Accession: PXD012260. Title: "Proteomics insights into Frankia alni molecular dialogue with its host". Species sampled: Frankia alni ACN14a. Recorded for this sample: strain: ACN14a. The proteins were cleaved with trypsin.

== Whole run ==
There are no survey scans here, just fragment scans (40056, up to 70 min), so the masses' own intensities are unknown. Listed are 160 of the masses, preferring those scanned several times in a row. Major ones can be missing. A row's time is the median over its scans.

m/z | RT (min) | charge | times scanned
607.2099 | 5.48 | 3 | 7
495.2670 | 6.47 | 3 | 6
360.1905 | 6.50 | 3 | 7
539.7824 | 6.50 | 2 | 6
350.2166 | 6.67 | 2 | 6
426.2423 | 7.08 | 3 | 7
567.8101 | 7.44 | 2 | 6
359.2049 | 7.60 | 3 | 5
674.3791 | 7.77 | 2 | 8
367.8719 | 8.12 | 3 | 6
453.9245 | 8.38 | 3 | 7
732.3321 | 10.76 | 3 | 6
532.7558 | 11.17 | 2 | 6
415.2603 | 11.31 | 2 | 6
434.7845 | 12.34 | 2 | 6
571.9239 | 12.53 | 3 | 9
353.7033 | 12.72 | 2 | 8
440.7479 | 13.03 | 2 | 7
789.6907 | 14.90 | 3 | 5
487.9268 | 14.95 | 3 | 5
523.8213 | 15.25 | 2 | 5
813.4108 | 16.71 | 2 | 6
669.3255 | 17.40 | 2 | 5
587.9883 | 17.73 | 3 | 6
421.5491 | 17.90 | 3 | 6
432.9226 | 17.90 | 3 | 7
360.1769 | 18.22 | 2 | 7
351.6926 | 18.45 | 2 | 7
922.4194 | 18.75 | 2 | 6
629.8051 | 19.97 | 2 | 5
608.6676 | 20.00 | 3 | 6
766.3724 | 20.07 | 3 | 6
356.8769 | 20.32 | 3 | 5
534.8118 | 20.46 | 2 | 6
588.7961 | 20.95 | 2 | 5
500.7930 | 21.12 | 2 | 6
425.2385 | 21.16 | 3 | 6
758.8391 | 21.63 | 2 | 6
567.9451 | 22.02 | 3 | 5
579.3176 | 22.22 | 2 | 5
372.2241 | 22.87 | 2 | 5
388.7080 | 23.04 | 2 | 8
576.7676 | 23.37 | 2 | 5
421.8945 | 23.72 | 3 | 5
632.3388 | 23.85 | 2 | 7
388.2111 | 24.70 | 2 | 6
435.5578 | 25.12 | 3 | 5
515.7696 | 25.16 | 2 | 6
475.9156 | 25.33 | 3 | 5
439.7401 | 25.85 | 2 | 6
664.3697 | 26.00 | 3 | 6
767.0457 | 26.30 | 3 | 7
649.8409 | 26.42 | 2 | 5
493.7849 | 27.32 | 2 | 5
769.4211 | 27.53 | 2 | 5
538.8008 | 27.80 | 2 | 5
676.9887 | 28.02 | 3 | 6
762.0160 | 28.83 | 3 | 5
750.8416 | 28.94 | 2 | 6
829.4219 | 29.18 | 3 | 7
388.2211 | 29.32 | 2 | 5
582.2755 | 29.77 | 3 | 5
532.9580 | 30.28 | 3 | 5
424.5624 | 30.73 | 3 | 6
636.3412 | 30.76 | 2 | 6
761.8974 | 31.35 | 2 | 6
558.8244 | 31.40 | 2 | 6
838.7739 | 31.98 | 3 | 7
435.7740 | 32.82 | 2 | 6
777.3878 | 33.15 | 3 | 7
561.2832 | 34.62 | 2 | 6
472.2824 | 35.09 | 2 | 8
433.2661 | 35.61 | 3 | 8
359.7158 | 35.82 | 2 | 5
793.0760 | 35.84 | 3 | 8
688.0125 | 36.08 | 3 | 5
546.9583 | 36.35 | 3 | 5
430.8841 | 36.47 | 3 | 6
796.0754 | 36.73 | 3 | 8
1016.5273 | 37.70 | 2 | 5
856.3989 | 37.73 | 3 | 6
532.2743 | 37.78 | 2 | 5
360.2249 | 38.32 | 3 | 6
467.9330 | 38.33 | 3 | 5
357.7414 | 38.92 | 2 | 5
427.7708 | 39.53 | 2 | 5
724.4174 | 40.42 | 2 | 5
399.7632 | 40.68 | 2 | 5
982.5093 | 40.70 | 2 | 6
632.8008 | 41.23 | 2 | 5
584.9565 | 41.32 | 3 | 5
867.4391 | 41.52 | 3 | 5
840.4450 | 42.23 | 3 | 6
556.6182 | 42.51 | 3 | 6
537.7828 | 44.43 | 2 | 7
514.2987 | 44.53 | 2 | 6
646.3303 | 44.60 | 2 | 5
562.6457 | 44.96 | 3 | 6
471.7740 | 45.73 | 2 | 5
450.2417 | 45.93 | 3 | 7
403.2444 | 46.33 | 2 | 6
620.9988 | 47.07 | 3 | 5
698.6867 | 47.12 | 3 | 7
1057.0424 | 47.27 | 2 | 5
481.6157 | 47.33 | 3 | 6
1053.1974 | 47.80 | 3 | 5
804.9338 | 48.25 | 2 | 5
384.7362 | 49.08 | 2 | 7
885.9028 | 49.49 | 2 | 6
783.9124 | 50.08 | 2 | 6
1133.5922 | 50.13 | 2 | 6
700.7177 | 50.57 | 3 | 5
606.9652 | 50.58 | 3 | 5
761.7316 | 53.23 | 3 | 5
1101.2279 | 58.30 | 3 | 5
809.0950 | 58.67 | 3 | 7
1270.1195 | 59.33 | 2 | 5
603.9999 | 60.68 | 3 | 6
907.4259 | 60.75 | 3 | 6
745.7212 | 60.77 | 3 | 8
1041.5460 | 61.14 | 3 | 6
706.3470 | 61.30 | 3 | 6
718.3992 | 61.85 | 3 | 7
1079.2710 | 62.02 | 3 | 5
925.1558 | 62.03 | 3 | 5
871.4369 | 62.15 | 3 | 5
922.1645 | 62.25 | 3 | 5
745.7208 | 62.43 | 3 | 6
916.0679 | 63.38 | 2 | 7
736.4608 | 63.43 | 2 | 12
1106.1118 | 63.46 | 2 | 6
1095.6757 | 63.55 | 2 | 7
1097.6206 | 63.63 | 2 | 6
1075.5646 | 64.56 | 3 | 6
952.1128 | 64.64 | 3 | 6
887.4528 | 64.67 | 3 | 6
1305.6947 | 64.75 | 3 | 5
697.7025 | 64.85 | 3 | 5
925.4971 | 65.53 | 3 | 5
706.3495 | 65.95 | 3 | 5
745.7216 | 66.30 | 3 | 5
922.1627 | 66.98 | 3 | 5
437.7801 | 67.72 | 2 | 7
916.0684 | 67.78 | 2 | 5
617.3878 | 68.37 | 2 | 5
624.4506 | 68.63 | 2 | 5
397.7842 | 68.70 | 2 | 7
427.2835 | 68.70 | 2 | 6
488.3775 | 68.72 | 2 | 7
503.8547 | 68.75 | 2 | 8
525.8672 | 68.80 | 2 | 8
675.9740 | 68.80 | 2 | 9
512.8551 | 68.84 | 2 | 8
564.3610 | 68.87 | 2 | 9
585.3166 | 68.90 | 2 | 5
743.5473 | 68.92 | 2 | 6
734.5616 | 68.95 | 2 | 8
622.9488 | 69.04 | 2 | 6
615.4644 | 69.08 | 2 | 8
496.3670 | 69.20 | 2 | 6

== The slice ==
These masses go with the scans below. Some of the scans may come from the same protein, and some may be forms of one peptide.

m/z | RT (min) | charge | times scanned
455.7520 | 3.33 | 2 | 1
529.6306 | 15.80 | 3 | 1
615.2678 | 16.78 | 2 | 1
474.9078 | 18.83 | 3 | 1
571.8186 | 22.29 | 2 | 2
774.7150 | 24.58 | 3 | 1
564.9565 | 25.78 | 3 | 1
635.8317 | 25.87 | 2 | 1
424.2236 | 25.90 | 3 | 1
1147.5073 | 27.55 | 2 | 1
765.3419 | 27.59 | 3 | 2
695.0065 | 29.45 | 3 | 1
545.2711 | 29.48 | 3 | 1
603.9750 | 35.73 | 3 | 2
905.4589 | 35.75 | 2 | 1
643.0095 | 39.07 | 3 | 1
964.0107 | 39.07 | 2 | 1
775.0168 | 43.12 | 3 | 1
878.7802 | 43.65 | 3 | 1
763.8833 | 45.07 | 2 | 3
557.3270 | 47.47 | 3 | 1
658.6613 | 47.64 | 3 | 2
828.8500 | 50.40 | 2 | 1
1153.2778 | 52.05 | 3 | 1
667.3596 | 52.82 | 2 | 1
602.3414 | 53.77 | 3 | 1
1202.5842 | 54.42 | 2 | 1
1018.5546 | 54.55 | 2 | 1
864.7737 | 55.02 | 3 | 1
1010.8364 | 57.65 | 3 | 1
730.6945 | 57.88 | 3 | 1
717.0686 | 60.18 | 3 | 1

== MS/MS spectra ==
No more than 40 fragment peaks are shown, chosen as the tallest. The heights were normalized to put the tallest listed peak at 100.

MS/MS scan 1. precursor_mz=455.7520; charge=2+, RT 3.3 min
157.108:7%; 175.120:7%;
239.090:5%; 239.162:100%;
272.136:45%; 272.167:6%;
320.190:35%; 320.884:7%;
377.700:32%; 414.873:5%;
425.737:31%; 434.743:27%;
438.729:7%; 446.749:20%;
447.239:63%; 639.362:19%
Assignment: RDPNRPR (95%)
Ions assigned: 175.120 y1 | 272.167 y2 | 639.362 y5 | 320.190 y5++ | 377.700 y6++ | 272.136 b2 | 157.108 y1-H2O | 446.749 prec-H2O++ | 447.239 prec-NH3++

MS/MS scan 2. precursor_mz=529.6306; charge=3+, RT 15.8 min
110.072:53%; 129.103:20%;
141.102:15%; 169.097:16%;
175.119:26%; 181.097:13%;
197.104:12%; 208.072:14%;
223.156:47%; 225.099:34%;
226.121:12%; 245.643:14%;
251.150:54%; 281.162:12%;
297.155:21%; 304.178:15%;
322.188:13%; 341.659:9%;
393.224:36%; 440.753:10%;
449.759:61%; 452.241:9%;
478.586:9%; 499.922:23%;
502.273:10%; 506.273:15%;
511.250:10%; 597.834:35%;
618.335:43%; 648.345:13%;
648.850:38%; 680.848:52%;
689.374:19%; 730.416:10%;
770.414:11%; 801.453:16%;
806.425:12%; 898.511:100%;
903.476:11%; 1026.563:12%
Assignment: HLAAPAGAPATRPATGK (99%)
Ions assigned: 730.416 y7 | 801.453 y8 | 898.511 y9 | 449.759 y9++ | 1026.563 y11 | 597.834 y13++ | 251.150 b2 | 322.188 b3 | 393.224 b4 | 245.643 b5++ | 281.162 b6++ | 618.335 b7 | 689.374 b8 | 129.103 y1-H2O | 440.753 y9-H2O++ | 304.178 b3-H2O | 223.156 a2 | 141.102 internal AP-CO | 169.097 internal AP | 297.155 internal APAG | 110.072 immonium H

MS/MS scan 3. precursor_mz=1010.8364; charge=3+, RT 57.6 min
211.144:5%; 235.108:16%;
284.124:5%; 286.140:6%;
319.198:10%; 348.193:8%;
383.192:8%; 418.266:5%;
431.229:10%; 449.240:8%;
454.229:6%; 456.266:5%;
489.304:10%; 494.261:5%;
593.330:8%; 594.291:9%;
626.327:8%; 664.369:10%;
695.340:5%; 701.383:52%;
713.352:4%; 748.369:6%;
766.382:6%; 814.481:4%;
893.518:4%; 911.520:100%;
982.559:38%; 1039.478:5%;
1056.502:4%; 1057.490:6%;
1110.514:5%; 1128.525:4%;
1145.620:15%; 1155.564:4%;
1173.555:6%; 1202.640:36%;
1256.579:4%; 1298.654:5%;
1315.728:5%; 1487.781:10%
Assignment: SFLTYTASDAAQSSIGDLGYAPLPDAVATK (99%)
Ions assigned: 319.198 y3 | 418.266 y4 | 489.304 y5 | 701.383 y7 | 911.520 y9 | 456.266 y9++ | 982.559 y10 | 1145.620 y11 | 1202.640 y12 | 1315.728 y13 | 1487.781 y15 | 235.108 b2 | 348.193 b3 | 449.240 b4 | 713.352 b6 | 1057.490 b10 | 1128.525 b11 | 1256.579 b12 | 893.518 y9-H2O | 431.229 b4-H2O | 594.291 b5-H2O | 695.340 b6-H2O | 766.382 b7-H2O | 1039.478 b10-H2O | 1110.514 b11-H2O | 211.144 internal PL | 284.124 internal PDA | 286.140 internal IGD | 383.192 internal PDAV | 454.229 internal PDAVA | 494.261 internal PLPDA | 593.330 internal PLPDAV

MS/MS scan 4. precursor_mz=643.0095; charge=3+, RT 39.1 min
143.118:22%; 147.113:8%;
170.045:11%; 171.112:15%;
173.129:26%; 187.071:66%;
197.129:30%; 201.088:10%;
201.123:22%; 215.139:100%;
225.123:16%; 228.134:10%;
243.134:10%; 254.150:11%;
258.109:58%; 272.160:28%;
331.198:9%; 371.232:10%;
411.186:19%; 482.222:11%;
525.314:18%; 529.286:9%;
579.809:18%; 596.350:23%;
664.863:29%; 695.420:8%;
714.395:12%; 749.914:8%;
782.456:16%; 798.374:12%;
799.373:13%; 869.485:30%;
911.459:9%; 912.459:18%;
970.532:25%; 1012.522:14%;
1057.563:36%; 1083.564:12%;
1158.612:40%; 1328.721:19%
Assignment: EIGEAVGLTSTSSVAHQLK (99%)
Ions assigned: 147.113 y1 | 525.314 y4 | 596.350 y5 | 695.420 y6 | 782.456 y7 | 869.485 y8 | 970.532 y9 | 1057.563 y10 | 529.286 y10++ | 1158.612 y11 | 579.809 y11++ | 1328.721 y13 | 664.863 y13++ | 714.395 y14++ | 749.914 y15++ | 243.134 b2 | 371.232 y3-NH3 | 225.123 b2-H2O | 411.186 b4-H2O | 482.222 b5-H2O | 215.139 a2 | 272.160 a3 | 143.118 internal IG-CO | 171.112 internal IG | 187.071 internal GE | 201.088 internal EA | 228.134 internal AVG | 258.109 internal GEA

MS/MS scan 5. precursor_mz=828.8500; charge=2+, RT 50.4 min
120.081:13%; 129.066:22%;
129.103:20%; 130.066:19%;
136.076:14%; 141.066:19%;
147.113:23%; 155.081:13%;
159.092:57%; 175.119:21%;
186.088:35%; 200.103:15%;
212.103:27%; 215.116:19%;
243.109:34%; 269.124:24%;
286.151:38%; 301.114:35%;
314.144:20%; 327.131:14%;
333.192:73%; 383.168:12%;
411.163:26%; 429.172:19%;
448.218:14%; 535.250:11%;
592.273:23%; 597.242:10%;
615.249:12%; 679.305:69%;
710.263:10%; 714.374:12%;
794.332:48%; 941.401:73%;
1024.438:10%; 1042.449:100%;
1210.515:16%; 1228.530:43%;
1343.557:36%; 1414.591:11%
Assignment: GAGGADWTFDSGSDWK (99%)
Ions assigned: 147.113 y1 | 333.192 y2 | 448.218 y3 | 535.250 y4 | 592.273 y5 | 679.305 y6 | 794.332 y7 | 941.401 y8 | 1042.449 y9 | 1228.530 y10 | 1343.557 y11 | 1414.591 y12 | 129.066 b2 | 186.088 b3 | 243.109 b4 | 314.144 b5 | 429.172 b6 | 615.249 b7 | 129.103 y1-H2O | 1024.438 y9-H2O | 1210.515 y10-H2O | 411.163 b6-H2O | 597.242 b7-H2O | 215.116 a4 | 286.151 a5 | 301.114 internal GGAD | 120.081 immonium F | 159.092 immonium W

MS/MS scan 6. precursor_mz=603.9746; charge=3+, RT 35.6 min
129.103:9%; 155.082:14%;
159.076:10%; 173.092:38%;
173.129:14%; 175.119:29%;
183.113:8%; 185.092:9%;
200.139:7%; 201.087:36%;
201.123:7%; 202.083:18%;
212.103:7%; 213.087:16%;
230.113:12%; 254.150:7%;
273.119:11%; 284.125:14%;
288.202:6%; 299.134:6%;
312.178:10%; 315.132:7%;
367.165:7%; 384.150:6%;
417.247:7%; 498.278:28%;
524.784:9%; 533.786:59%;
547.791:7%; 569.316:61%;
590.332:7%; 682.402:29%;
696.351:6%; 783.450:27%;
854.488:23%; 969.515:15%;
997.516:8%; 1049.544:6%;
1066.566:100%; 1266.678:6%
Assignment: AENSAASLPDATIASVHR (99%)
Ions assigned: 175.119 y1 | 312.178 y2 | 498.278 y4 | 569.316 y5 | 682.402 y6 | 783.450 y7 | 854.488 y8 | 969.515 y9 | 1066.566 y10 | 533.786 y10++ | 590.332 y11++ | 1266.678 y12 | 201.087 b2 | 315.132 b3 | 1049.544 y10-NH3 | 524.784 y10-H2O++ | 384.150 b4-H2O | 173.092 a2 | 159.076 internal SA | 173.129 internal SL-CO | 183.113 internal SL-H2O | 185.092 internal PD-CO | 201.123 internal SL | 202.083 internal NS | 212.103 internal SAA-H2O | 213.087 internal PD | 230.113 internal SAA | 273.119 internal NSA | 284.125 internal PDA

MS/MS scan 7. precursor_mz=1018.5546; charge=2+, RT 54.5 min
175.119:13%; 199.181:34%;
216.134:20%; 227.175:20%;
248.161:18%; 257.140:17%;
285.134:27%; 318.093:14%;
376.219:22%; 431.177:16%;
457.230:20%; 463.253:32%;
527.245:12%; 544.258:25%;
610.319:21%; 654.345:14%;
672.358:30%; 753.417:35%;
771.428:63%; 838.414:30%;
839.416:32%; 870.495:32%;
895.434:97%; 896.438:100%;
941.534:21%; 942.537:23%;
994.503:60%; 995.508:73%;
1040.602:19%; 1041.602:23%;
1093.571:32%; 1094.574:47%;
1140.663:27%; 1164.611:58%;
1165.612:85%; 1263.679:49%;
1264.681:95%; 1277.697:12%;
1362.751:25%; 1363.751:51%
Assignment: not identified

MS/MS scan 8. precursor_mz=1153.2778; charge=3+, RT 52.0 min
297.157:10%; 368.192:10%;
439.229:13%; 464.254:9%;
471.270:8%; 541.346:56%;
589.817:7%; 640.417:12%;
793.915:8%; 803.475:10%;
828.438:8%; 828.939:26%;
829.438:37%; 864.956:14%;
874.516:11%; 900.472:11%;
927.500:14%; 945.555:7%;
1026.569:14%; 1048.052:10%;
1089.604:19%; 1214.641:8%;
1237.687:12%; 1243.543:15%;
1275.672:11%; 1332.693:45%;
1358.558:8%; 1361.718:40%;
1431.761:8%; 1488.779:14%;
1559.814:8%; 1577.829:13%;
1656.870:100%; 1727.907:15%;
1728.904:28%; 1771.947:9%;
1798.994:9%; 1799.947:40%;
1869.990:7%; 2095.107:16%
Assignment: RKADSGAAAVVSTFPGAAAAPAGVGGEGSAAYVPVLGR at M+2 (99%)
Ions assigned: 541.346 y5 | 640.417 y6 | 803.475 y7 | 874.516 y8 | 945.555 y9 | 1089.604 y11 | 1275.672 y13 | 1332.693 y14 | 1431.761 y15 | 1488.779 y16 | 1559.814 y17 | 1656.870 y18 | 828.939 y18++ | 1727.907 y19 | 1869.990 y21 | 2095.107 y24 | 1048.052 y24++ | 471.270 b4 | 828.438 b9 | 927.500 b10 | 464.254 b10++ | 1026.569 b11 | 1214.641 b13 | 1361.718 b14 | 793.915 b17++ | 829.438 b18++ | 1728.904 b19 | 864.956 b19++ | 1799.947 b20 | 900.472 b20++ | 1771.947 a20 | 297.157 internal PGAA | 368.192 internal PGAAA | 439.229 internal PGAAAA

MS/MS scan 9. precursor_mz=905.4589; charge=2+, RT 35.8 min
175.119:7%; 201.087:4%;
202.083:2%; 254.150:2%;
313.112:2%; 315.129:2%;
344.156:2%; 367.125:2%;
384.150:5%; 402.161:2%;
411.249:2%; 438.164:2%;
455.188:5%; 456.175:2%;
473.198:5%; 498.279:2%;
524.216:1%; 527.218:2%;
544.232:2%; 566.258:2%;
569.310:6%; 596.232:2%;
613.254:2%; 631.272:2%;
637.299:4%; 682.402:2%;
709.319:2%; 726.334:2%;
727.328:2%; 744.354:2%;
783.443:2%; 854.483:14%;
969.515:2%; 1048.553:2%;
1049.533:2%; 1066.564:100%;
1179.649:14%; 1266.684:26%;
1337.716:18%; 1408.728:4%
Same neutral mass as scan 6, in a different charge state and at about the same time. The peaks in common include scan 6's y4, y5, y6, y7, y8, y9, y10 and y12.
Assignment: AENSAASLPDATIASVHR (99%)
Ions assigned: 175.119 y1 | 411.249 y3 | 498.279 y4 | 569.310 y5 | 682.402 y6 | 783.443 y7 | 854.483 y8 | 969.515 y9 | 1066.564 y10 | 1179.649 y11 | 1266.684 y12 | 1337.716 y13 | 201.087 b2 | 315.129 b3 | 402.161 b4 | 473.198 b5 | 544.232 b6 | 631.272 b7 | 744.354 b8 | 1048.553 y10-H2O | 1049.533 y10-NH3 | 384.150 b4-H2O | 455.188 b5-H2O | 456.175 b5-NH3 | 527.218 b6-NH3 | 613.254 b7-H2O | 726.334 b8-H2O | 727.328 b8-NH3 | 202.083 internal NS | 344.156 internal NSAA

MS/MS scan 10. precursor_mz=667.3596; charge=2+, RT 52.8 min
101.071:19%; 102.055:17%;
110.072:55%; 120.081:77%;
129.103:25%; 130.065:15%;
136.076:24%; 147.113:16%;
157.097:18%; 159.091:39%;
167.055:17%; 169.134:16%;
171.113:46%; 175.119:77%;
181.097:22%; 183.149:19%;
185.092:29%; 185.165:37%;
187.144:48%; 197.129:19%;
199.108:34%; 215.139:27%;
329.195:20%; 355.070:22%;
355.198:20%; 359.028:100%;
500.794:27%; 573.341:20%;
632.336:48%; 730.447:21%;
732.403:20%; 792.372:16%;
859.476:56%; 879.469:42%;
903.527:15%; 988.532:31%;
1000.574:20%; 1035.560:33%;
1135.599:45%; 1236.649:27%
Assignment: FGEPGGSILSTLR (65%)
Ions assigned: 175.119 y1 | 903.527 y9 | 1000.574 y10 | 500.794 y10++ | 102.055 immonium E | 120.081 immonium F

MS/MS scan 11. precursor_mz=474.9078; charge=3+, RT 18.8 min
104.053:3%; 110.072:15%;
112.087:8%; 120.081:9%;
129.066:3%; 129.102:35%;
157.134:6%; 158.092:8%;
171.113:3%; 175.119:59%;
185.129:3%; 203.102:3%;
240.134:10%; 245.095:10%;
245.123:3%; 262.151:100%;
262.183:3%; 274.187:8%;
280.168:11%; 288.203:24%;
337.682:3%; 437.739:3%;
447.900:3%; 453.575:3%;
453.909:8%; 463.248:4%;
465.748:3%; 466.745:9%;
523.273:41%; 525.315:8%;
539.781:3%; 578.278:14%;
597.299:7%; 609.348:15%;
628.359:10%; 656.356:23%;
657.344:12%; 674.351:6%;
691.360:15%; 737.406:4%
Assignment: AGVDGFHQPTHVR at M+2 (99%)
Ions assigned: 175.119 y1 | 274.187 y2 | 609.348 y5 | 737.406 y6 | 437.739 y7++ | 539.781 y9++ | 597.299 y10++ | 129.066 b2 | 158.092 y1-NH3 | 110.072 immonium H | 112.087 immonium R-NH3 | 120.081 immonium F

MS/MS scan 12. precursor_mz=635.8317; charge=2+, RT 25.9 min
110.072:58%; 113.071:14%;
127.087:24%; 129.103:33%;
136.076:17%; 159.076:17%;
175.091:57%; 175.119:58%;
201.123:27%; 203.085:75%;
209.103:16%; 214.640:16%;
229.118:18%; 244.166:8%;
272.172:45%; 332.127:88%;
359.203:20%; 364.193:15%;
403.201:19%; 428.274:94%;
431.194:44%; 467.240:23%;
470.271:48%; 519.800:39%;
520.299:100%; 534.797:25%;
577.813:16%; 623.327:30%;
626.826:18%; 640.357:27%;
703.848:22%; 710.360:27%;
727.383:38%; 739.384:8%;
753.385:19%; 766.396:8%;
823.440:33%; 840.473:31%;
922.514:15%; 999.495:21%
Assignment: AMEVLSPDRPR (99%)
Ions assigned: 175.119 y1 | 272.172 y2 | 428.274 y3 | 640.357 y5 | 727.383 y6 | 364.193 y6++ | 840.473 y7 | 470.271 y8++ | 534.797 y9++ | 203.085 b2 | 332.127 b3 | 431.194 b4 | 999.495 b9 | 623.327 y5-NH3 | 823.440 y7-NH3 | 922.514 y8-NH3 | 710.360 b7-H2O | 175.091 a2 | 403.201 a4 | 626.826 prec-H2O++ | 201.123 internal LS | 229.118 internal EV

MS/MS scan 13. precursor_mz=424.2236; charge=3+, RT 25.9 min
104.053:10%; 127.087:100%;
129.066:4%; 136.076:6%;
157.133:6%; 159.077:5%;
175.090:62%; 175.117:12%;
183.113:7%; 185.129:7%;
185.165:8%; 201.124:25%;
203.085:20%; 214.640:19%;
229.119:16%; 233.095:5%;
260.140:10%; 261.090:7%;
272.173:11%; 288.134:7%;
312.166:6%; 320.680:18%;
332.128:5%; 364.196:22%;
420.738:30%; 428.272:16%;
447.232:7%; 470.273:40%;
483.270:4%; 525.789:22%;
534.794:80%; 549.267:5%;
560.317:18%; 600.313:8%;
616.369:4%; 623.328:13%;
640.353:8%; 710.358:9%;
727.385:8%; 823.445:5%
Same neutral mass as scan 12, in a different charge state and at about the same time. Shared peaks include that scan's y1, y2, y3, y5, y6, y6++, y8++ and y9++.
Assignment: AMEVLSPDRPR (99%)
Ions assigned: 175.117 y1 | 272.173 y2 | 428.272 y3 | 214.640 y3++ | 640.353 y5 | 320.680 y5++ | 727.385 y6 | 364.196 y6++ | 420.738 y7++ | 470.273 y8++ | 534.794 y9++ | 600.313 y10++ | 203.085 b2 | 332.128 b3 | 623.328 y5-NH3 | 312.166 y5-NH3++ | 823.445 y7-NH3 | 525.789 y9-H2O++ | 710.358 b7-H2O | 175.090 a2 | 183.113 internal LS-H2O | 201.124 internal LS | 229.119 internal EV | 233.095 internal ME-CO | 261.090 internal ME | 104.053 immonium M

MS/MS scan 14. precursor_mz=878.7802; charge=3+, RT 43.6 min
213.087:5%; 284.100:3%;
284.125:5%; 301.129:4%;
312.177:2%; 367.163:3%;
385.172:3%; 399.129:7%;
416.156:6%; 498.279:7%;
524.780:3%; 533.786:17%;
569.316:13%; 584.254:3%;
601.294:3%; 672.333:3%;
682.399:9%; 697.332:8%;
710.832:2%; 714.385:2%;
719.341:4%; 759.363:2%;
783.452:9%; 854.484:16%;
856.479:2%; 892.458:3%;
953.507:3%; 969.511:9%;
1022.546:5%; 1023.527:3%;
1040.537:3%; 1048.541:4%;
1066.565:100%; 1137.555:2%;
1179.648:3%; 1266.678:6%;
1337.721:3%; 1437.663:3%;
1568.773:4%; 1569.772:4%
Compared with scan 9, the neutral mass is about 824.42 Da heavier. Recurring here: that scan's y6, y7, y8, y9, y10, y11, y12 and y13. Shifted by that mass: scan 9's b8 to 1568.773 (b15 here).
Assignment: WNDPAIKAENSAASLPDATIASVHR (99%)
Ions assigned: 312.177 y2 | 498.279 y4 | 569.316 y5 | 682.399 y6 | 783.452 y7 | 854.484 y8 | 969.511 y9 | 1066.565 y10 | 533.786 y10++ | 1179.648 y11 | 1266.678 y12 | 1337.721 y13 | 301.129 b2 | 416.156 b3 | 697.332 b6 | 1568.773 b15 | 524.780 y10-H2O++ | 284.100 b2-NH3 | 399.129 b3-NH3 | 719.341 b14-H2O++ | 213.087 internal DP | 284.125 internal DPA | 385.172 internal PDAT | 1569.772 b15 M+1

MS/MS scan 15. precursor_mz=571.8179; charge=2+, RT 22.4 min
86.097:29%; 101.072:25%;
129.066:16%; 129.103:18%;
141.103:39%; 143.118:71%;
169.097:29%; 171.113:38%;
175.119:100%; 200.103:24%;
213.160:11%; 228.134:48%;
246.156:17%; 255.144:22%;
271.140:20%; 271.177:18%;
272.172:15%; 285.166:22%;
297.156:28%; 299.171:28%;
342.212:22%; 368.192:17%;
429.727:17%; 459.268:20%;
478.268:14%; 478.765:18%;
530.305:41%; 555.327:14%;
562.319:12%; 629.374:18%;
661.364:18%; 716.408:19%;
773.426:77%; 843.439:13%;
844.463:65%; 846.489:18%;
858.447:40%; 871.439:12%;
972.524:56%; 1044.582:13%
Assignment: AVGAAGSVAGQVR (99%)
Ions assigned: 175.119 y1 | 459.268 y4 | 530.305 y5 | 629.374 y6 | 716.408 y7 | 773.426 y8 | 844.463 y9 | 972.524 y11 | 171.113 b2 | 228.134 b3 | 299.171 b4 | 143.118 a2 | 271.177 a4 | 129.066 internal GA | 200.103 internal GAA | 101.072 immonium Q

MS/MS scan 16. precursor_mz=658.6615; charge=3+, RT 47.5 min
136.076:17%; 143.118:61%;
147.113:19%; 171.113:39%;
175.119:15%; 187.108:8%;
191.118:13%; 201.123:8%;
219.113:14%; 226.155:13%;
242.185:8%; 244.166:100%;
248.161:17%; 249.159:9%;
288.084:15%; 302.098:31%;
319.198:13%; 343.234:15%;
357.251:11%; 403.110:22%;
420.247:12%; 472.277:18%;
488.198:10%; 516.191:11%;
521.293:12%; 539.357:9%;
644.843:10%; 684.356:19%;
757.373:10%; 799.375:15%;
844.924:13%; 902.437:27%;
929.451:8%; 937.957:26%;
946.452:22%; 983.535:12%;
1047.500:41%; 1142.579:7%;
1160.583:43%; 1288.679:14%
Assignment: VADGDDLKLTFDYTTATK (99%)
Ions assigned: 147.113 y1 | 248.161 y2 | 319.198 y3 | 420.247 y4 | 521.293 y5 | 684.356 y6 | 946.452 y8 | 1047.500 y9 | 1160.583 y10 | 1288.679 y11 | 644.843 y11++ | 844.924 y15++ | 902.437 y16++ | 937.957 y17++ | 171.113 b2 | 1142.579 y10-H2O | 929.451 y17-NH3++ | 143.118 a2 | 242.185 internal LK | 288.084 internal DGD | 343.234 internal KLT | 403.110 internal DGDD | 136.076 immonium Y

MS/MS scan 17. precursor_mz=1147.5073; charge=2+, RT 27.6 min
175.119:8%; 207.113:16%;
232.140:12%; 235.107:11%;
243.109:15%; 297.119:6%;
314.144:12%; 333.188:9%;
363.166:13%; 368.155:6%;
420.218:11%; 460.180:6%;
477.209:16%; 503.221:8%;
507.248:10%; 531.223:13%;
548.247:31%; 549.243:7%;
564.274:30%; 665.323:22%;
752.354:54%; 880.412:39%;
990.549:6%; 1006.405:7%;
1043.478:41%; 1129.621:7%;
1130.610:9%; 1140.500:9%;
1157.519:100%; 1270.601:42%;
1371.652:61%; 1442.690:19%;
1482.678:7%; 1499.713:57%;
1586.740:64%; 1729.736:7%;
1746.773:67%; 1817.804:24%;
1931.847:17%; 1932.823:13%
Assignment: AYQNAC(+57.02)SGATINYQSTGSSTGR (99%)
Ions assigned: 175.119 y1 | 232.140 y2 | 333.188 y3 | 420.218 y4 | 507.248 y5 | 564.274 y6 | 665.323 y7 | 752.354 y8 | 880.412 y9 | 1043.478 y10 | 1157.519 y11 | 1270.601 y12 | 1371.652 y13 | 1442.690 y14 | 1499.713 y15 | 1586.740 y16 | 1746.773 y17 | 1817.804 y18 | 1931.847 y19 | 235.107 b2 | 363.166 b3 | 477.209 b4 | 548.247 b5 | 1140.500 y11-NH3 | 1482.678 y15-NH3 | 1729.736 y17-NH3 | 460.180 b4-NH3 | 531.223 b5-NH3 | 1006.405 b10-H2O | 207.113 a2 | 243.109 internal QN | 314.144 internal QNA

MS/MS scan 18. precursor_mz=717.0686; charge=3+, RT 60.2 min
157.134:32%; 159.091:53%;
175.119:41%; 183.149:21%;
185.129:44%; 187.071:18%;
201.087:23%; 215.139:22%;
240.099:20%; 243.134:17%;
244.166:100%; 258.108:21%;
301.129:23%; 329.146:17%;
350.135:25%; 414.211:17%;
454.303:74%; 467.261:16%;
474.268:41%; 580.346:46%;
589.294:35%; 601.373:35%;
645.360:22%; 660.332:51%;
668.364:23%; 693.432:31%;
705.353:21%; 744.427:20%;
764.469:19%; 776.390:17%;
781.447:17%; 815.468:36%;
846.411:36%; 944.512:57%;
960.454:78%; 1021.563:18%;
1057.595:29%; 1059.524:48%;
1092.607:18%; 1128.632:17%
Assignment: IAAGGPILAEQAIEDVFPLPK (99%)
Ions assigned: 244.166 y2 | 454.303 y4 | 601.373 y5 | 815.468 y7 | 944.512 y8 | 1057.595 y9 | 1128.632 y10 | 185.129 b2 | 467.261 b6 | 580.346 b7 | 693.432 b8 | 764.469 b9 | 1021.563 b11 | 1092.607 b12 | 157.134 a2 | 201.087 internal AE | 215.139 internal IE-CO | 240.099 internal EQ-H2O | 243.134 internal IE | 258.108 internal EQ | 329.146 internal AEQ
Likely co-fragmented peptide: ADYAAALWNIVNWADVAER, charge 3, m/z 716.69; its peaks: 175.119 y1 | 187.071 b2 | 350.135 b3 | 474.268 y4 | 589.294 y5 | 660.332 y6 | 846.411 y7 | 960.454 y8 | 1059.524 y9

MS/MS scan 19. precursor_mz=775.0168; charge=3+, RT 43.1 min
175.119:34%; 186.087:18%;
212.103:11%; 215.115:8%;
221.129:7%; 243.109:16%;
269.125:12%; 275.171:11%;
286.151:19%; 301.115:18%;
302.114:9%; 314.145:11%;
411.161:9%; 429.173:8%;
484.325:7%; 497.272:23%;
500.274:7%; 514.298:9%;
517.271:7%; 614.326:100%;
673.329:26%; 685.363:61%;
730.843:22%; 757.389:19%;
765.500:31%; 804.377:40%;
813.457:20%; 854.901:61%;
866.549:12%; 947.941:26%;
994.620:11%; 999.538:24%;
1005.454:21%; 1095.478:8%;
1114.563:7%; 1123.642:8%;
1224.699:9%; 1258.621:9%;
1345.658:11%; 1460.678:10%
Relative to scan 5, this peptide measures about 666.34 Da heavier. The peaks in common include scan 5's b3, b4, b5 and b6. Shifted by that mass: that scan's y1 to 813.457 (y9 here), y2 to 999.538 (y10 here), y3 to 1114.563 (y11 here), y5 to 1258.621 (y13 here), y6 to 1345.658 (y14 here).
Assignment: GAGGADWTFDSGSDWKAPGGQGAK (99%)
Ions assigned: 275.171 y3 | 517.271 y6 | 614.326 y7 | 685.363 y8 | 813.457 y9 | 999.538 y10 | 500.274 y10++ | 1114.563 y11 | 1258.621 y13 | 1345.658 y14 | 673.329 y14++ | 1460.678 y15 | 730.843 y15++ | 804.377 y16++ | 854.901 y17++ | 947.941 y18++ | 1005.454 y19++ | 186.087 b3 | 243.109 b4 | 314.145 b5 | 429.173 b6 | 411.161 b6-H2O | 215.115 a4 | 286.151 a5 | 212.103 internal PGG | 301.115 internal GGAD | 302.114 internal DW

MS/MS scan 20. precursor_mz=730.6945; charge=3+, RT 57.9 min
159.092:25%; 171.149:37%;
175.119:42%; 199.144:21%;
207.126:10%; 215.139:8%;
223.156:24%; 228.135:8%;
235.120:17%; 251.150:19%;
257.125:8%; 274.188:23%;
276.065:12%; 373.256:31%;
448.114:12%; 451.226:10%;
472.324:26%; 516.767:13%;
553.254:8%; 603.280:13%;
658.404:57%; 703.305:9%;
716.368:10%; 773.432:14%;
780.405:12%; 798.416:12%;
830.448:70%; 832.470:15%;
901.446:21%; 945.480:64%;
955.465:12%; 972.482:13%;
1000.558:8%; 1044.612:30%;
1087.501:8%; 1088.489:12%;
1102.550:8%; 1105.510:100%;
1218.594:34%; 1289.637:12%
Assignment: VVGESMINAAIC(+57.02)DGDWVVVR (99%)
Ions assigned: 175.119 y1 | 274.188 y2 | 373.256 y3 | 472.324 y4 | 658.404 y5 | 773.432 y6 | 830.448 y7 | 945.480 y8 | 1105.510 y9 | 553.254 y9++ | 1218.594 y10 | 1289.637 y11 | 199.144 b2 | 603.280 b6 | 716.368 b7 | 901.446 b9 | 972.482 b10 | 1087.501 y9-H2O | 1088.489 y9-NH3 | 955.465 b10-NH3 | 171.149 a2 | 228.135 internal IN | 257.125 internal NAA | 276.065 internal C(+57.02)D | 448.114 internal C(+57.02)DGD | 159.092 immonium W

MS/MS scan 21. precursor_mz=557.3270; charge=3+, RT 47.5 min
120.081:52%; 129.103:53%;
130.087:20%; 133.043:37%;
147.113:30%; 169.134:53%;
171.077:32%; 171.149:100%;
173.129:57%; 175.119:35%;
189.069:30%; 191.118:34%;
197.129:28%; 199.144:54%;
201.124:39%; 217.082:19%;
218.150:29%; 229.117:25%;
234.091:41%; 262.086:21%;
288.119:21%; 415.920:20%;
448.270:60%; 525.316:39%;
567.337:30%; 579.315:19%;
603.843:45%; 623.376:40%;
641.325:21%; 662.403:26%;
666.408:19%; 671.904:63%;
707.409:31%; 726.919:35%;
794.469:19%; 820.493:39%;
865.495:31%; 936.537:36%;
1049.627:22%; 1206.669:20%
Assignment: VVEPPVLAAQVHALAR (90%)
Ions assigned: 175.119 y1 | 567.337 y5 | 666.408 y6 | 794.469 y7 | 865.495 y8 | 936.537 y9 | 1049.627 y10 | 525.316 y10++ | 623.376 y12++ | 671.904 y13++ | 448.270 y13+++ | 199.144 b2 | 171.149 a2
Likely co-fragmented peptide: C(+57.02)TTVSEAVIKDFVAK, charge 3, m/z 556.63; its peaks: 147.113 y1 | 218.150 y2 | 262.086 b2 | 579.315 y5 | 707.409 y6 | 820.493 y7 | 1206.669 y11

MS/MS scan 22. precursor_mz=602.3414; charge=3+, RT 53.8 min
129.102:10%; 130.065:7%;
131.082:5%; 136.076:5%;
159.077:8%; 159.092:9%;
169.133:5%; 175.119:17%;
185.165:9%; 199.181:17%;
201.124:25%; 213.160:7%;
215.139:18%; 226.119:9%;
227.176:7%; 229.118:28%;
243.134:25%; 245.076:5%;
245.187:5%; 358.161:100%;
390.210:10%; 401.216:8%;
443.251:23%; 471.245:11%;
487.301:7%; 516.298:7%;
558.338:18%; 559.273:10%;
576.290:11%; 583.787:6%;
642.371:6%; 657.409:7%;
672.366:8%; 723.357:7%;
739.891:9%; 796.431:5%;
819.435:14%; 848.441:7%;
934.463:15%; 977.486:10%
Assignment: no peptide assigned

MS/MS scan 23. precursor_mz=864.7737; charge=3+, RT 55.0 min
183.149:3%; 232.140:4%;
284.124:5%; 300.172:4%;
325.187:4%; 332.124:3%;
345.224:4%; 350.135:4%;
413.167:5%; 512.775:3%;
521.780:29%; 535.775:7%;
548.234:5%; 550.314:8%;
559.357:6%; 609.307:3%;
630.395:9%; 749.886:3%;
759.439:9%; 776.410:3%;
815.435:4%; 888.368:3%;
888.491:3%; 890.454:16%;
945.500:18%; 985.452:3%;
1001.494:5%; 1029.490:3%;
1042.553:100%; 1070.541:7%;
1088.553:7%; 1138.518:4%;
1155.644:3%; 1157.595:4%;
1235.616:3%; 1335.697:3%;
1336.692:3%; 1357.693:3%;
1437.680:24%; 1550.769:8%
Assignment: IWLHPENPTFSDIPGEEATILGR (99%)
Ions assigned: 232.140 y2 | 345.224 y3 | 559.357 y5 | 630.395 y6 | 759.439 y7 | 945.500 y9 | 1042.553 y10 | 521.780 y10++ | 1155.644 y11 | 1357.693 y13 | 300.172 b2 | 550.314 b4 | 776.410 b6 | 890.454 b7 | 1088.553 b9 | 1235.616 b10 | 1437.680 b12 | 1550.769 b13 | 512.775 y10-H2O++ | 1070.541 b9-H2O | 535.775 b9-H2O++ | 609.307 b10-H2O++ | 284.124 internal PGE | 332.124 internal FSD-H2O | 350.135 internal FSD | 413.167 internal PGEE | 548.234 internal PTFSD

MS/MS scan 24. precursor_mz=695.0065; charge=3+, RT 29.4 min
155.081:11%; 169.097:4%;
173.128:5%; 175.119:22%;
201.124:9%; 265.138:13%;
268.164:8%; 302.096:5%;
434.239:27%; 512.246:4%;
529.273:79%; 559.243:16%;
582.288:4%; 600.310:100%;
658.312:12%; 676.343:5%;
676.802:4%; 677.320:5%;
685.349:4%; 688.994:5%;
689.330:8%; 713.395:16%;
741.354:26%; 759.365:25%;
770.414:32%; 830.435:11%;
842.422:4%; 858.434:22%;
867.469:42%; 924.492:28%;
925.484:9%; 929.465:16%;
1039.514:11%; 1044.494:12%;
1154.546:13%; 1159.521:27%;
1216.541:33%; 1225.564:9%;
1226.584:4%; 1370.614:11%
Assignment: TRDGEVTVADDGPGIAPQER (99%)
Ions assigned: 175.119 y1 | 529.273 y4 | 265.138 y4++ | 600.310 y5 | 713.395 y6 | 770.414 y7 | 867.469 y8 | 434.239 y8++ | 924.492 y9 | 1039.514 y10 | 1154.546 y11 | 1225.564 y12 | 559.243 b5 | 658.312 b6 | 759.365 b7 | 858.434 b8 | 929.465 b9 | 1044.494 b10 | 1159.521 b11 | 1216.541 b12 | 1370.614 b14 | 512.246 y4-NH3 | 741.354 b7-H2O | 676.802 b14-H2O++ | 830.435 a8 | 688.994 prec-H2O+++ | 689.330 prec-NH3+++ | 155.081 internal GP | 169.097 internal AP | 173.128 internal VT-CO | 201.124 internal VT | 268.164 internal PGI | 302.096 internal DGE

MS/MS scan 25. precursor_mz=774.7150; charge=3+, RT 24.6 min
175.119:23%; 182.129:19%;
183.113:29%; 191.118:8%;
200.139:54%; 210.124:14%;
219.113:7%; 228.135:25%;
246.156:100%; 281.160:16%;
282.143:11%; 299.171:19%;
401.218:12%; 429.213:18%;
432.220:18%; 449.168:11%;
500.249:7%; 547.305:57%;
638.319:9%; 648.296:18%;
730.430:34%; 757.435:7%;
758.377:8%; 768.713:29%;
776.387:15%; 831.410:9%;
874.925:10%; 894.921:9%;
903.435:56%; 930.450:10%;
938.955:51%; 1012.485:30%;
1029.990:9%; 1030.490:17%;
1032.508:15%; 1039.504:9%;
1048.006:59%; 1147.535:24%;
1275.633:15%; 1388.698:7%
Assignment: QVAFAGSDSALKDQQKTDADAR (99%)
Ions assigned: 175.119 y1 | 246.156 y2 | 432.220 y4 | 648.296 y6 | 776.387 y7 | 1032.508 y9 | 1147.535 y10 | 1275.633 y11 | 638.319 y11++ | 831.410 y15++ | 874.925 y16++ | 903.435 y17++ | 938.955 y18++ | 1012.485 y19++ | 1048.006 y20++ | 228.135 b2 | 299.171 b3 | 758.377 y7-H2O | 894.921 y17-NH3++ | 210.124 b2-H2O | 281.160 b3-H2O | 282.143 b3-NH3 | 429.213 b4-NH3 | 500.249 b5-NH3 | 1030.490 b11-NH3 | 1029.990 b20-H2O++ | 200.139 a2 | 768.713 prec-H2O+++ | 191.118 internal AF-CO | 219.113 internal AF

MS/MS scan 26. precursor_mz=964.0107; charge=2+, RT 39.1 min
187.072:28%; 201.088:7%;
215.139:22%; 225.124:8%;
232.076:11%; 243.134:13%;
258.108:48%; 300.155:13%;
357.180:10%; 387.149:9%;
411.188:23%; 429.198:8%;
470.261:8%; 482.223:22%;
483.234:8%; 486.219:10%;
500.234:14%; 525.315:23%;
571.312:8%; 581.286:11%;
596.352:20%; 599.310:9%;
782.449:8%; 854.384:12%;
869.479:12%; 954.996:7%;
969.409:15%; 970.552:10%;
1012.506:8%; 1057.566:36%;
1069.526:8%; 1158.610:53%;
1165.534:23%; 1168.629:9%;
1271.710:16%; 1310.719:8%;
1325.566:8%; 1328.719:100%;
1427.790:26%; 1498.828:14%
Same neutral mass as scan 4, at another charge and at about the same time. The peaks in common include scan 4's b2, y4, y5, y7, y8, y10, y11 and y13.
Assignment: EIGEAVGLTSTSSVAHQLK (99%)
Ions assigned: 525.315 y4 | 596.352 y5 | 782.449 y7 | 869.479 y8 | 1057.566 y10 | 1158.610 y11 | 1271.710 y12 | 1328.719 y13 | 1427.790 y14 | 1498.828 y15 | 243.134 b2 | 300.155 b3 | 429.198 b4 | 500.234 b5 | 599.310 b6 | 1310.719 y13-H2O | 225.124 b2-H2O | 411.188 b4-H2O | 482.223 b5-H2O | 581.286 b6-H2O | 215.139 a2 | 571.312 a6 | 954.996 prec-H2O++ | 187.072 internal GE | 201.088 internal EA | 258.108 internal GEA | 357.180 internal GEAV

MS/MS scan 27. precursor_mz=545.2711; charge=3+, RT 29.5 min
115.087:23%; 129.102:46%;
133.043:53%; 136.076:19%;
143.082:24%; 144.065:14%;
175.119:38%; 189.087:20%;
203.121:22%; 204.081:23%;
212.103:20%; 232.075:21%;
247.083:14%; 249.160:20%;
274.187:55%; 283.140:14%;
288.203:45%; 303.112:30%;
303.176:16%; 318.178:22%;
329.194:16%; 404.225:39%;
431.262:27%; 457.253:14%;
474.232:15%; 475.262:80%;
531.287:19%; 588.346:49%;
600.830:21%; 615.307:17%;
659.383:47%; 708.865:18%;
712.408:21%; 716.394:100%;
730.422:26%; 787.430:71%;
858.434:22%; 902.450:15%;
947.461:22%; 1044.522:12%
Assignment: DTSEGIYRPGPADVR at M+1 (75%)
Ions assigned: 175.119 y1 | 274.187 y2 | 600.830 y11++ | 708.865 y13++ | 189.087 a2 | 136.076 immonium Y

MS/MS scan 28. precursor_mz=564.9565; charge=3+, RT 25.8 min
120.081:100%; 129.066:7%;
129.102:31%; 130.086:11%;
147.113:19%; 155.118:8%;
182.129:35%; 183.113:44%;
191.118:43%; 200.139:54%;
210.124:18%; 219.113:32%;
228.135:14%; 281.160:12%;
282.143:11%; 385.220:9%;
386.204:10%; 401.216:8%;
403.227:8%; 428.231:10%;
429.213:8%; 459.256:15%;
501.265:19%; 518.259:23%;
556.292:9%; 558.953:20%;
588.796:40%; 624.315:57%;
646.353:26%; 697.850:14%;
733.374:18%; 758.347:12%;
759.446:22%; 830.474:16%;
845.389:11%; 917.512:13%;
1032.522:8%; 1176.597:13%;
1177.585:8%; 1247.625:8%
Relative to scan 25, this peptide measures about 629.28 Da lighter. Shared peaks include that scan's b2. Moved by the same mass, divided by the ion's charge: that scan's y7 to 147.113 (y1 here), y9 to 403.227 (y3 here), y10 to 518.259 (y4 here), y11 to 646.353 (y5 here), y17++ to 588.796 (y11++ here).
Assignment: QVAFAGSDSALKDQQK (99%)
Ions assigned: 147.113 y1 | 403.227 y3 | 518.259 y4 | 646.353 y5 | 759.446 y6 | 830.474 y7 | 917.512 y8 | 459.256 y8++ | 1032.522 y9 | 1176.597 y11 | 588.796 y11++ | 1247.625 y12 | 624.315 y12++ | 697.850 y13++ | 733.374 y14++ | 228.135 b2 | 129.102 y1-H2O | 130.086 y1-NH3 | 385.220 y3-H2O | 386.204 y3-NH3 | 210.124 b2-H2O | 281.160 b3-H2O | 282.143 b3-NH3 | 428.231 b4-H2O | 429.213 b4-NH3 | 556.292 b6-H2O | 758.347 b8-H2O | 845.389 b9-H2O | 200.139 a2 | 558.953 prec-H2O+++ | 129.066 internal AG | 191.118 internal AF-CO | 219.113 internal AF | 120.081 immonium F

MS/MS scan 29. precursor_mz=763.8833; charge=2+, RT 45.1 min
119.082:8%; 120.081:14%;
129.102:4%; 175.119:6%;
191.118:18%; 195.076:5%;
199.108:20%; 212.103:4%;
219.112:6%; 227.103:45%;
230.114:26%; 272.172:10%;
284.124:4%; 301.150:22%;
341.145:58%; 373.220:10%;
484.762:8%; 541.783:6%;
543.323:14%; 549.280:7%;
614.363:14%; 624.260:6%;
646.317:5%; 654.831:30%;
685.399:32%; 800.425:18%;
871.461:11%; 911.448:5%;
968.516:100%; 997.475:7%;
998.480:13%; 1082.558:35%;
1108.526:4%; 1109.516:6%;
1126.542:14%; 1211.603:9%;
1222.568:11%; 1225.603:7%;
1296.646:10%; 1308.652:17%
Assignment: AFPENPADAAGLTPR (99%)
Ions assigned: 175.119 y1 | 272.172 y2 | 373.220 y3 | 543.323 y5 | 614.363 y6 | 685.399 y7 | 800.425 y8 | 871.461 y9 | 968.516 y10 | 484.762 y10++ | 1082.558 y11 | 541.783 y11++ | 1211.603 y12 | 1308.652 y13 | 654.831 y13++ | 219.112 b2 | 646.317 y13-NH3++ | 191.118 a2 | 199.108 internal TP | 212.103 internal NP | 227.103 internal PE | 284.124 internal PAD | 341.145 internal PEN | 624.260 internal PENPAD | 120.081 immonium F

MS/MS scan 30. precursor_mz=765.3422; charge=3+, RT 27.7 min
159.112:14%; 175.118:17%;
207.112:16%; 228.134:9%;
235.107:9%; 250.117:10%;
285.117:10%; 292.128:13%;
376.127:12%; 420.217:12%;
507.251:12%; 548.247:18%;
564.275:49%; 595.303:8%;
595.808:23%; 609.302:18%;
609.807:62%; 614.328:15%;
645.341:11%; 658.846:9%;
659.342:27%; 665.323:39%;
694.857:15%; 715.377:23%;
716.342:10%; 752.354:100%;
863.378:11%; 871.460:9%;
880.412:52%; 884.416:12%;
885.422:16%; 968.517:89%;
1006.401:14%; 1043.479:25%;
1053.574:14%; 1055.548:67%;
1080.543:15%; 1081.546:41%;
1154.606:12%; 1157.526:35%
Same neutral mass as scan 17, at another charge and at about the same time. Shared peaks include that scan's y4, y5, y6, y7, y8, y9, y10 and y11.
Assignment: AYQNAC(+57.02)SGATINYQSTGSSTGR (99%)
Ions assigned: 175.118 y1 | 420.217 y4 | 507.251 y5 | 564.275 y6 | 665.323 y7 | 752.354 y8 | 880.412 y9 | 1043.479 y10 | 1157.526 y11 | 235.107 b2 | 548.247 b5 | 863.378 y9-NH3 | 1006.401 b10-H2O | 207.112 a2 | 228.134 internal IN | 292.128 internal YQ | 376.127 internal AC(+57.02)SG

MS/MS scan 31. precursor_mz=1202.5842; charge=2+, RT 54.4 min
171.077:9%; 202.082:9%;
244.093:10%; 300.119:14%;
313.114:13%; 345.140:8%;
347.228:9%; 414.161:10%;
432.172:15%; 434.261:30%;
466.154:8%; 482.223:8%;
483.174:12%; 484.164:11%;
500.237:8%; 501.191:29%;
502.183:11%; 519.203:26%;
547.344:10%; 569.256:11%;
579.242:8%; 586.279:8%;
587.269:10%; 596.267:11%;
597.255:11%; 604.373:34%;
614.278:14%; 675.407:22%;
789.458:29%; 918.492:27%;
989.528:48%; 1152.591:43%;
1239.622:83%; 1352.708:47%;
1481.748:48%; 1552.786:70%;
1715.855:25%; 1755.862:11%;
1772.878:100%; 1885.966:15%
Assignment: STENSIGYAELSYAENAGLSTVK (99%)
Ions assigned: 347.228 y3 | 434.261 y4 | 547.344 y5 | 604.373 y6 | 675.407 y7 | 789.458 y8 | 918.492 y9 | 989.528 y10 | 1152.591 y11 | 1239.622 y12 | 1352.708 y13 | 1481.748 y14 | 1552.786 y15 | 1715.855 y16 | 1772.878 y17 | 1885.966 y18 | 432.172 b4 | 519.203 b5 | 1755.862 y17-NH3 | 171.077 b2-H2O | 300.119 b3-H2O | 414.161 b4-H2O | 501.191 b5-H2O | 502.183 b5-NH3 | 614.278 b6-H2O | 202.082 internal NS | 244.093 internal EN | 345.140 internal TEN

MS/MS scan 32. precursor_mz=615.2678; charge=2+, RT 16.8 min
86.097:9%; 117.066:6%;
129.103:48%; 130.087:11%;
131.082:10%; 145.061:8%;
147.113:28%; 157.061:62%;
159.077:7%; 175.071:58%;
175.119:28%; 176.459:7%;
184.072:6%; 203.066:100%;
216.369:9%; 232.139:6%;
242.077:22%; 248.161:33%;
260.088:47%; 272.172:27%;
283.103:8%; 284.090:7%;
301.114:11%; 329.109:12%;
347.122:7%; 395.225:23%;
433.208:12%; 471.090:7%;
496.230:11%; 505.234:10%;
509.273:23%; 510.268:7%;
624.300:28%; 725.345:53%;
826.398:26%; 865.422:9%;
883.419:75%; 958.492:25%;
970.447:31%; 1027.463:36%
Assignment: SDGSGTTDNFTK (99%)
Ions assigned: 147.113 y1 | 248.161 y2 | 395.225 y3 | 509.273 y4 | 624.300 y5 | 725.345 y6 | 826.398 y7 | 883.419 y8 | 970.447 y9 | 1027.463 y10 | 203.066 b2 | 260.088 b3 | 347.122 b4 | 129.103 y1-H2O | 130.087 y1-NH3 | 433.208 y8-H2O++ | 505.234 y10-H2O++ | 242.077 b3-H2O | 329.109 b4-H2O | 175.071 a2 | 117.066 internal GS-CO | 131.082 internal GT-CO | 145.061 internal GS | 159.077 internal GT

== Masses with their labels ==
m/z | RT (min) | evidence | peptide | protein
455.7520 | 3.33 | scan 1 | RDPNRPR | lexA
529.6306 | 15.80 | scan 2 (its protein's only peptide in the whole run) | HLAAPAGAPATRPATGK | DUF3817 domain-containing protein (Q0RBF6) (rests on one peptide)
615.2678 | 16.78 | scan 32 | SDGSGTTDNFTK | pstS
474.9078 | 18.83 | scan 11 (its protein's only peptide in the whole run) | AGVDGFHQPTHVR at M+2 | Kinase (Q0RJJ5) (rests on one peptide)
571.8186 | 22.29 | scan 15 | AVGAAGSVAGQVR | Proteasome accessory factor C (Q0RLS9)
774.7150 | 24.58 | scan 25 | QVAFAGSDSALKDQQKTDADAR | pstS
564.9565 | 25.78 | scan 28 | QVAFAGSDSALKDQQK | pstS
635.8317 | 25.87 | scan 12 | AMEVLSPDRPR | lexA
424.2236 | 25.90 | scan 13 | AMEVLSPDRPR | lexA
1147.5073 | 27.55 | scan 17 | AYQNAC(+57.02)SGATINYQSTGSSTGR | pstS
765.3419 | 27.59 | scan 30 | AYQNAC(+57.02)SGATINYQSTGSSTGR | pstS
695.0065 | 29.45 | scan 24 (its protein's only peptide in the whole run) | TRDGEVTVADDGPGIAPQER | histidine kinase (Q0RPM9) (rests on one peptide)
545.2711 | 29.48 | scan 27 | DTSEGIYRPGPADVR at M+1 (uncertain) | Proteasome accessory factor C (Q0RLS9), if the peptide is right
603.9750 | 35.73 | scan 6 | AENSAASLPDATIASVHR | pstS
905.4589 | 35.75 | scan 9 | AENSAASLPDATIASVHR | pstS
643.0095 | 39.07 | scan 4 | EIGEAVGLTSTSSVAHQLK | lexA
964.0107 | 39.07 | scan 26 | EIGEAVGLTSTSSVAHQLK | lexA
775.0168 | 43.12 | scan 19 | GAGGADWTFDSGSDWKAPGGQGAK | pstS
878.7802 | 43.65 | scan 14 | WNDPAIKAENSAASLPDATIASVHR | pstS
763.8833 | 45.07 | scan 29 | AFPENPADAAGLTPR | lexA
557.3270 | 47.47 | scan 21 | VVEPPVLAAQVHALAR | Proteasome accessory factor C (Q0RLS9)
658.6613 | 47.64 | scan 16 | VADGDDLKLTFDYTTATK | pstS
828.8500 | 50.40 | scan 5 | GAGGADWTFDSGSDWK | pstS
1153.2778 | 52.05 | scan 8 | RKADSGAAAVVSTFPGAAAAPAGVGGEGSAAYVPVLGR at M+2 | lexA
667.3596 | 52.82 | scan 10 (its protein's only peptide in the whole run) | FGEPGGSILSTLR (uncertain) | ureD, if the peptide is right (rests on one peptide)
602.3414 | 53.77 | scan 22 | no label | -
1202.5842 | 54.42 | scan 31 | STENSIGYAELSYAENAGLSTVK | pstS
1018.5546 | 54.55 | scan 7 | no label | -
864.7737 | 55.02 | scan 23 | IWLHPENPTFSDIPGEEATILGR | lexA
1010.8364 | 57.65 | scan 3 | SFLTYTASDAAQSSIGDLGYAPLPDAVATK | pstS
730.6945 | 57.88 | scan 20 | VVGESMINAAIC(+57.02)DGDWVVVR | lexA
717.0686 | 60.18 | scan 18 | IAAGGPILAEQAIEDVFPLPK | lexA

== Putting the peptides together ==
- Scans 1, 4, 8, 12, 13, 18, 20, 23, 26 and 29: 8 peptides of LexA repressor (lexA, Q0RDY1). These scans cover residues 19-33, 56-74, 84-160, 173-192 and 223-245 of its 253 residues.
- Scans 3, 5, 6, 9, 14, 16, 17, 19, 25, 28, 30, 31 and 32: 11 peptides of Phosphate-binding protein (pstS, Q0RBM6). These scans cover residues 57-78, 85-106, 152-188, 192-215, 226-248, 273-290 and 318-347 of its 356 residues.
- Scans 15 and 21: 2 peptides of Proteasome accessory factor C (FRAAL2881, Q0RLS9). These scans cover residues 121-133 and 296-311 of its 330 residues. Scan 27 may belong here too.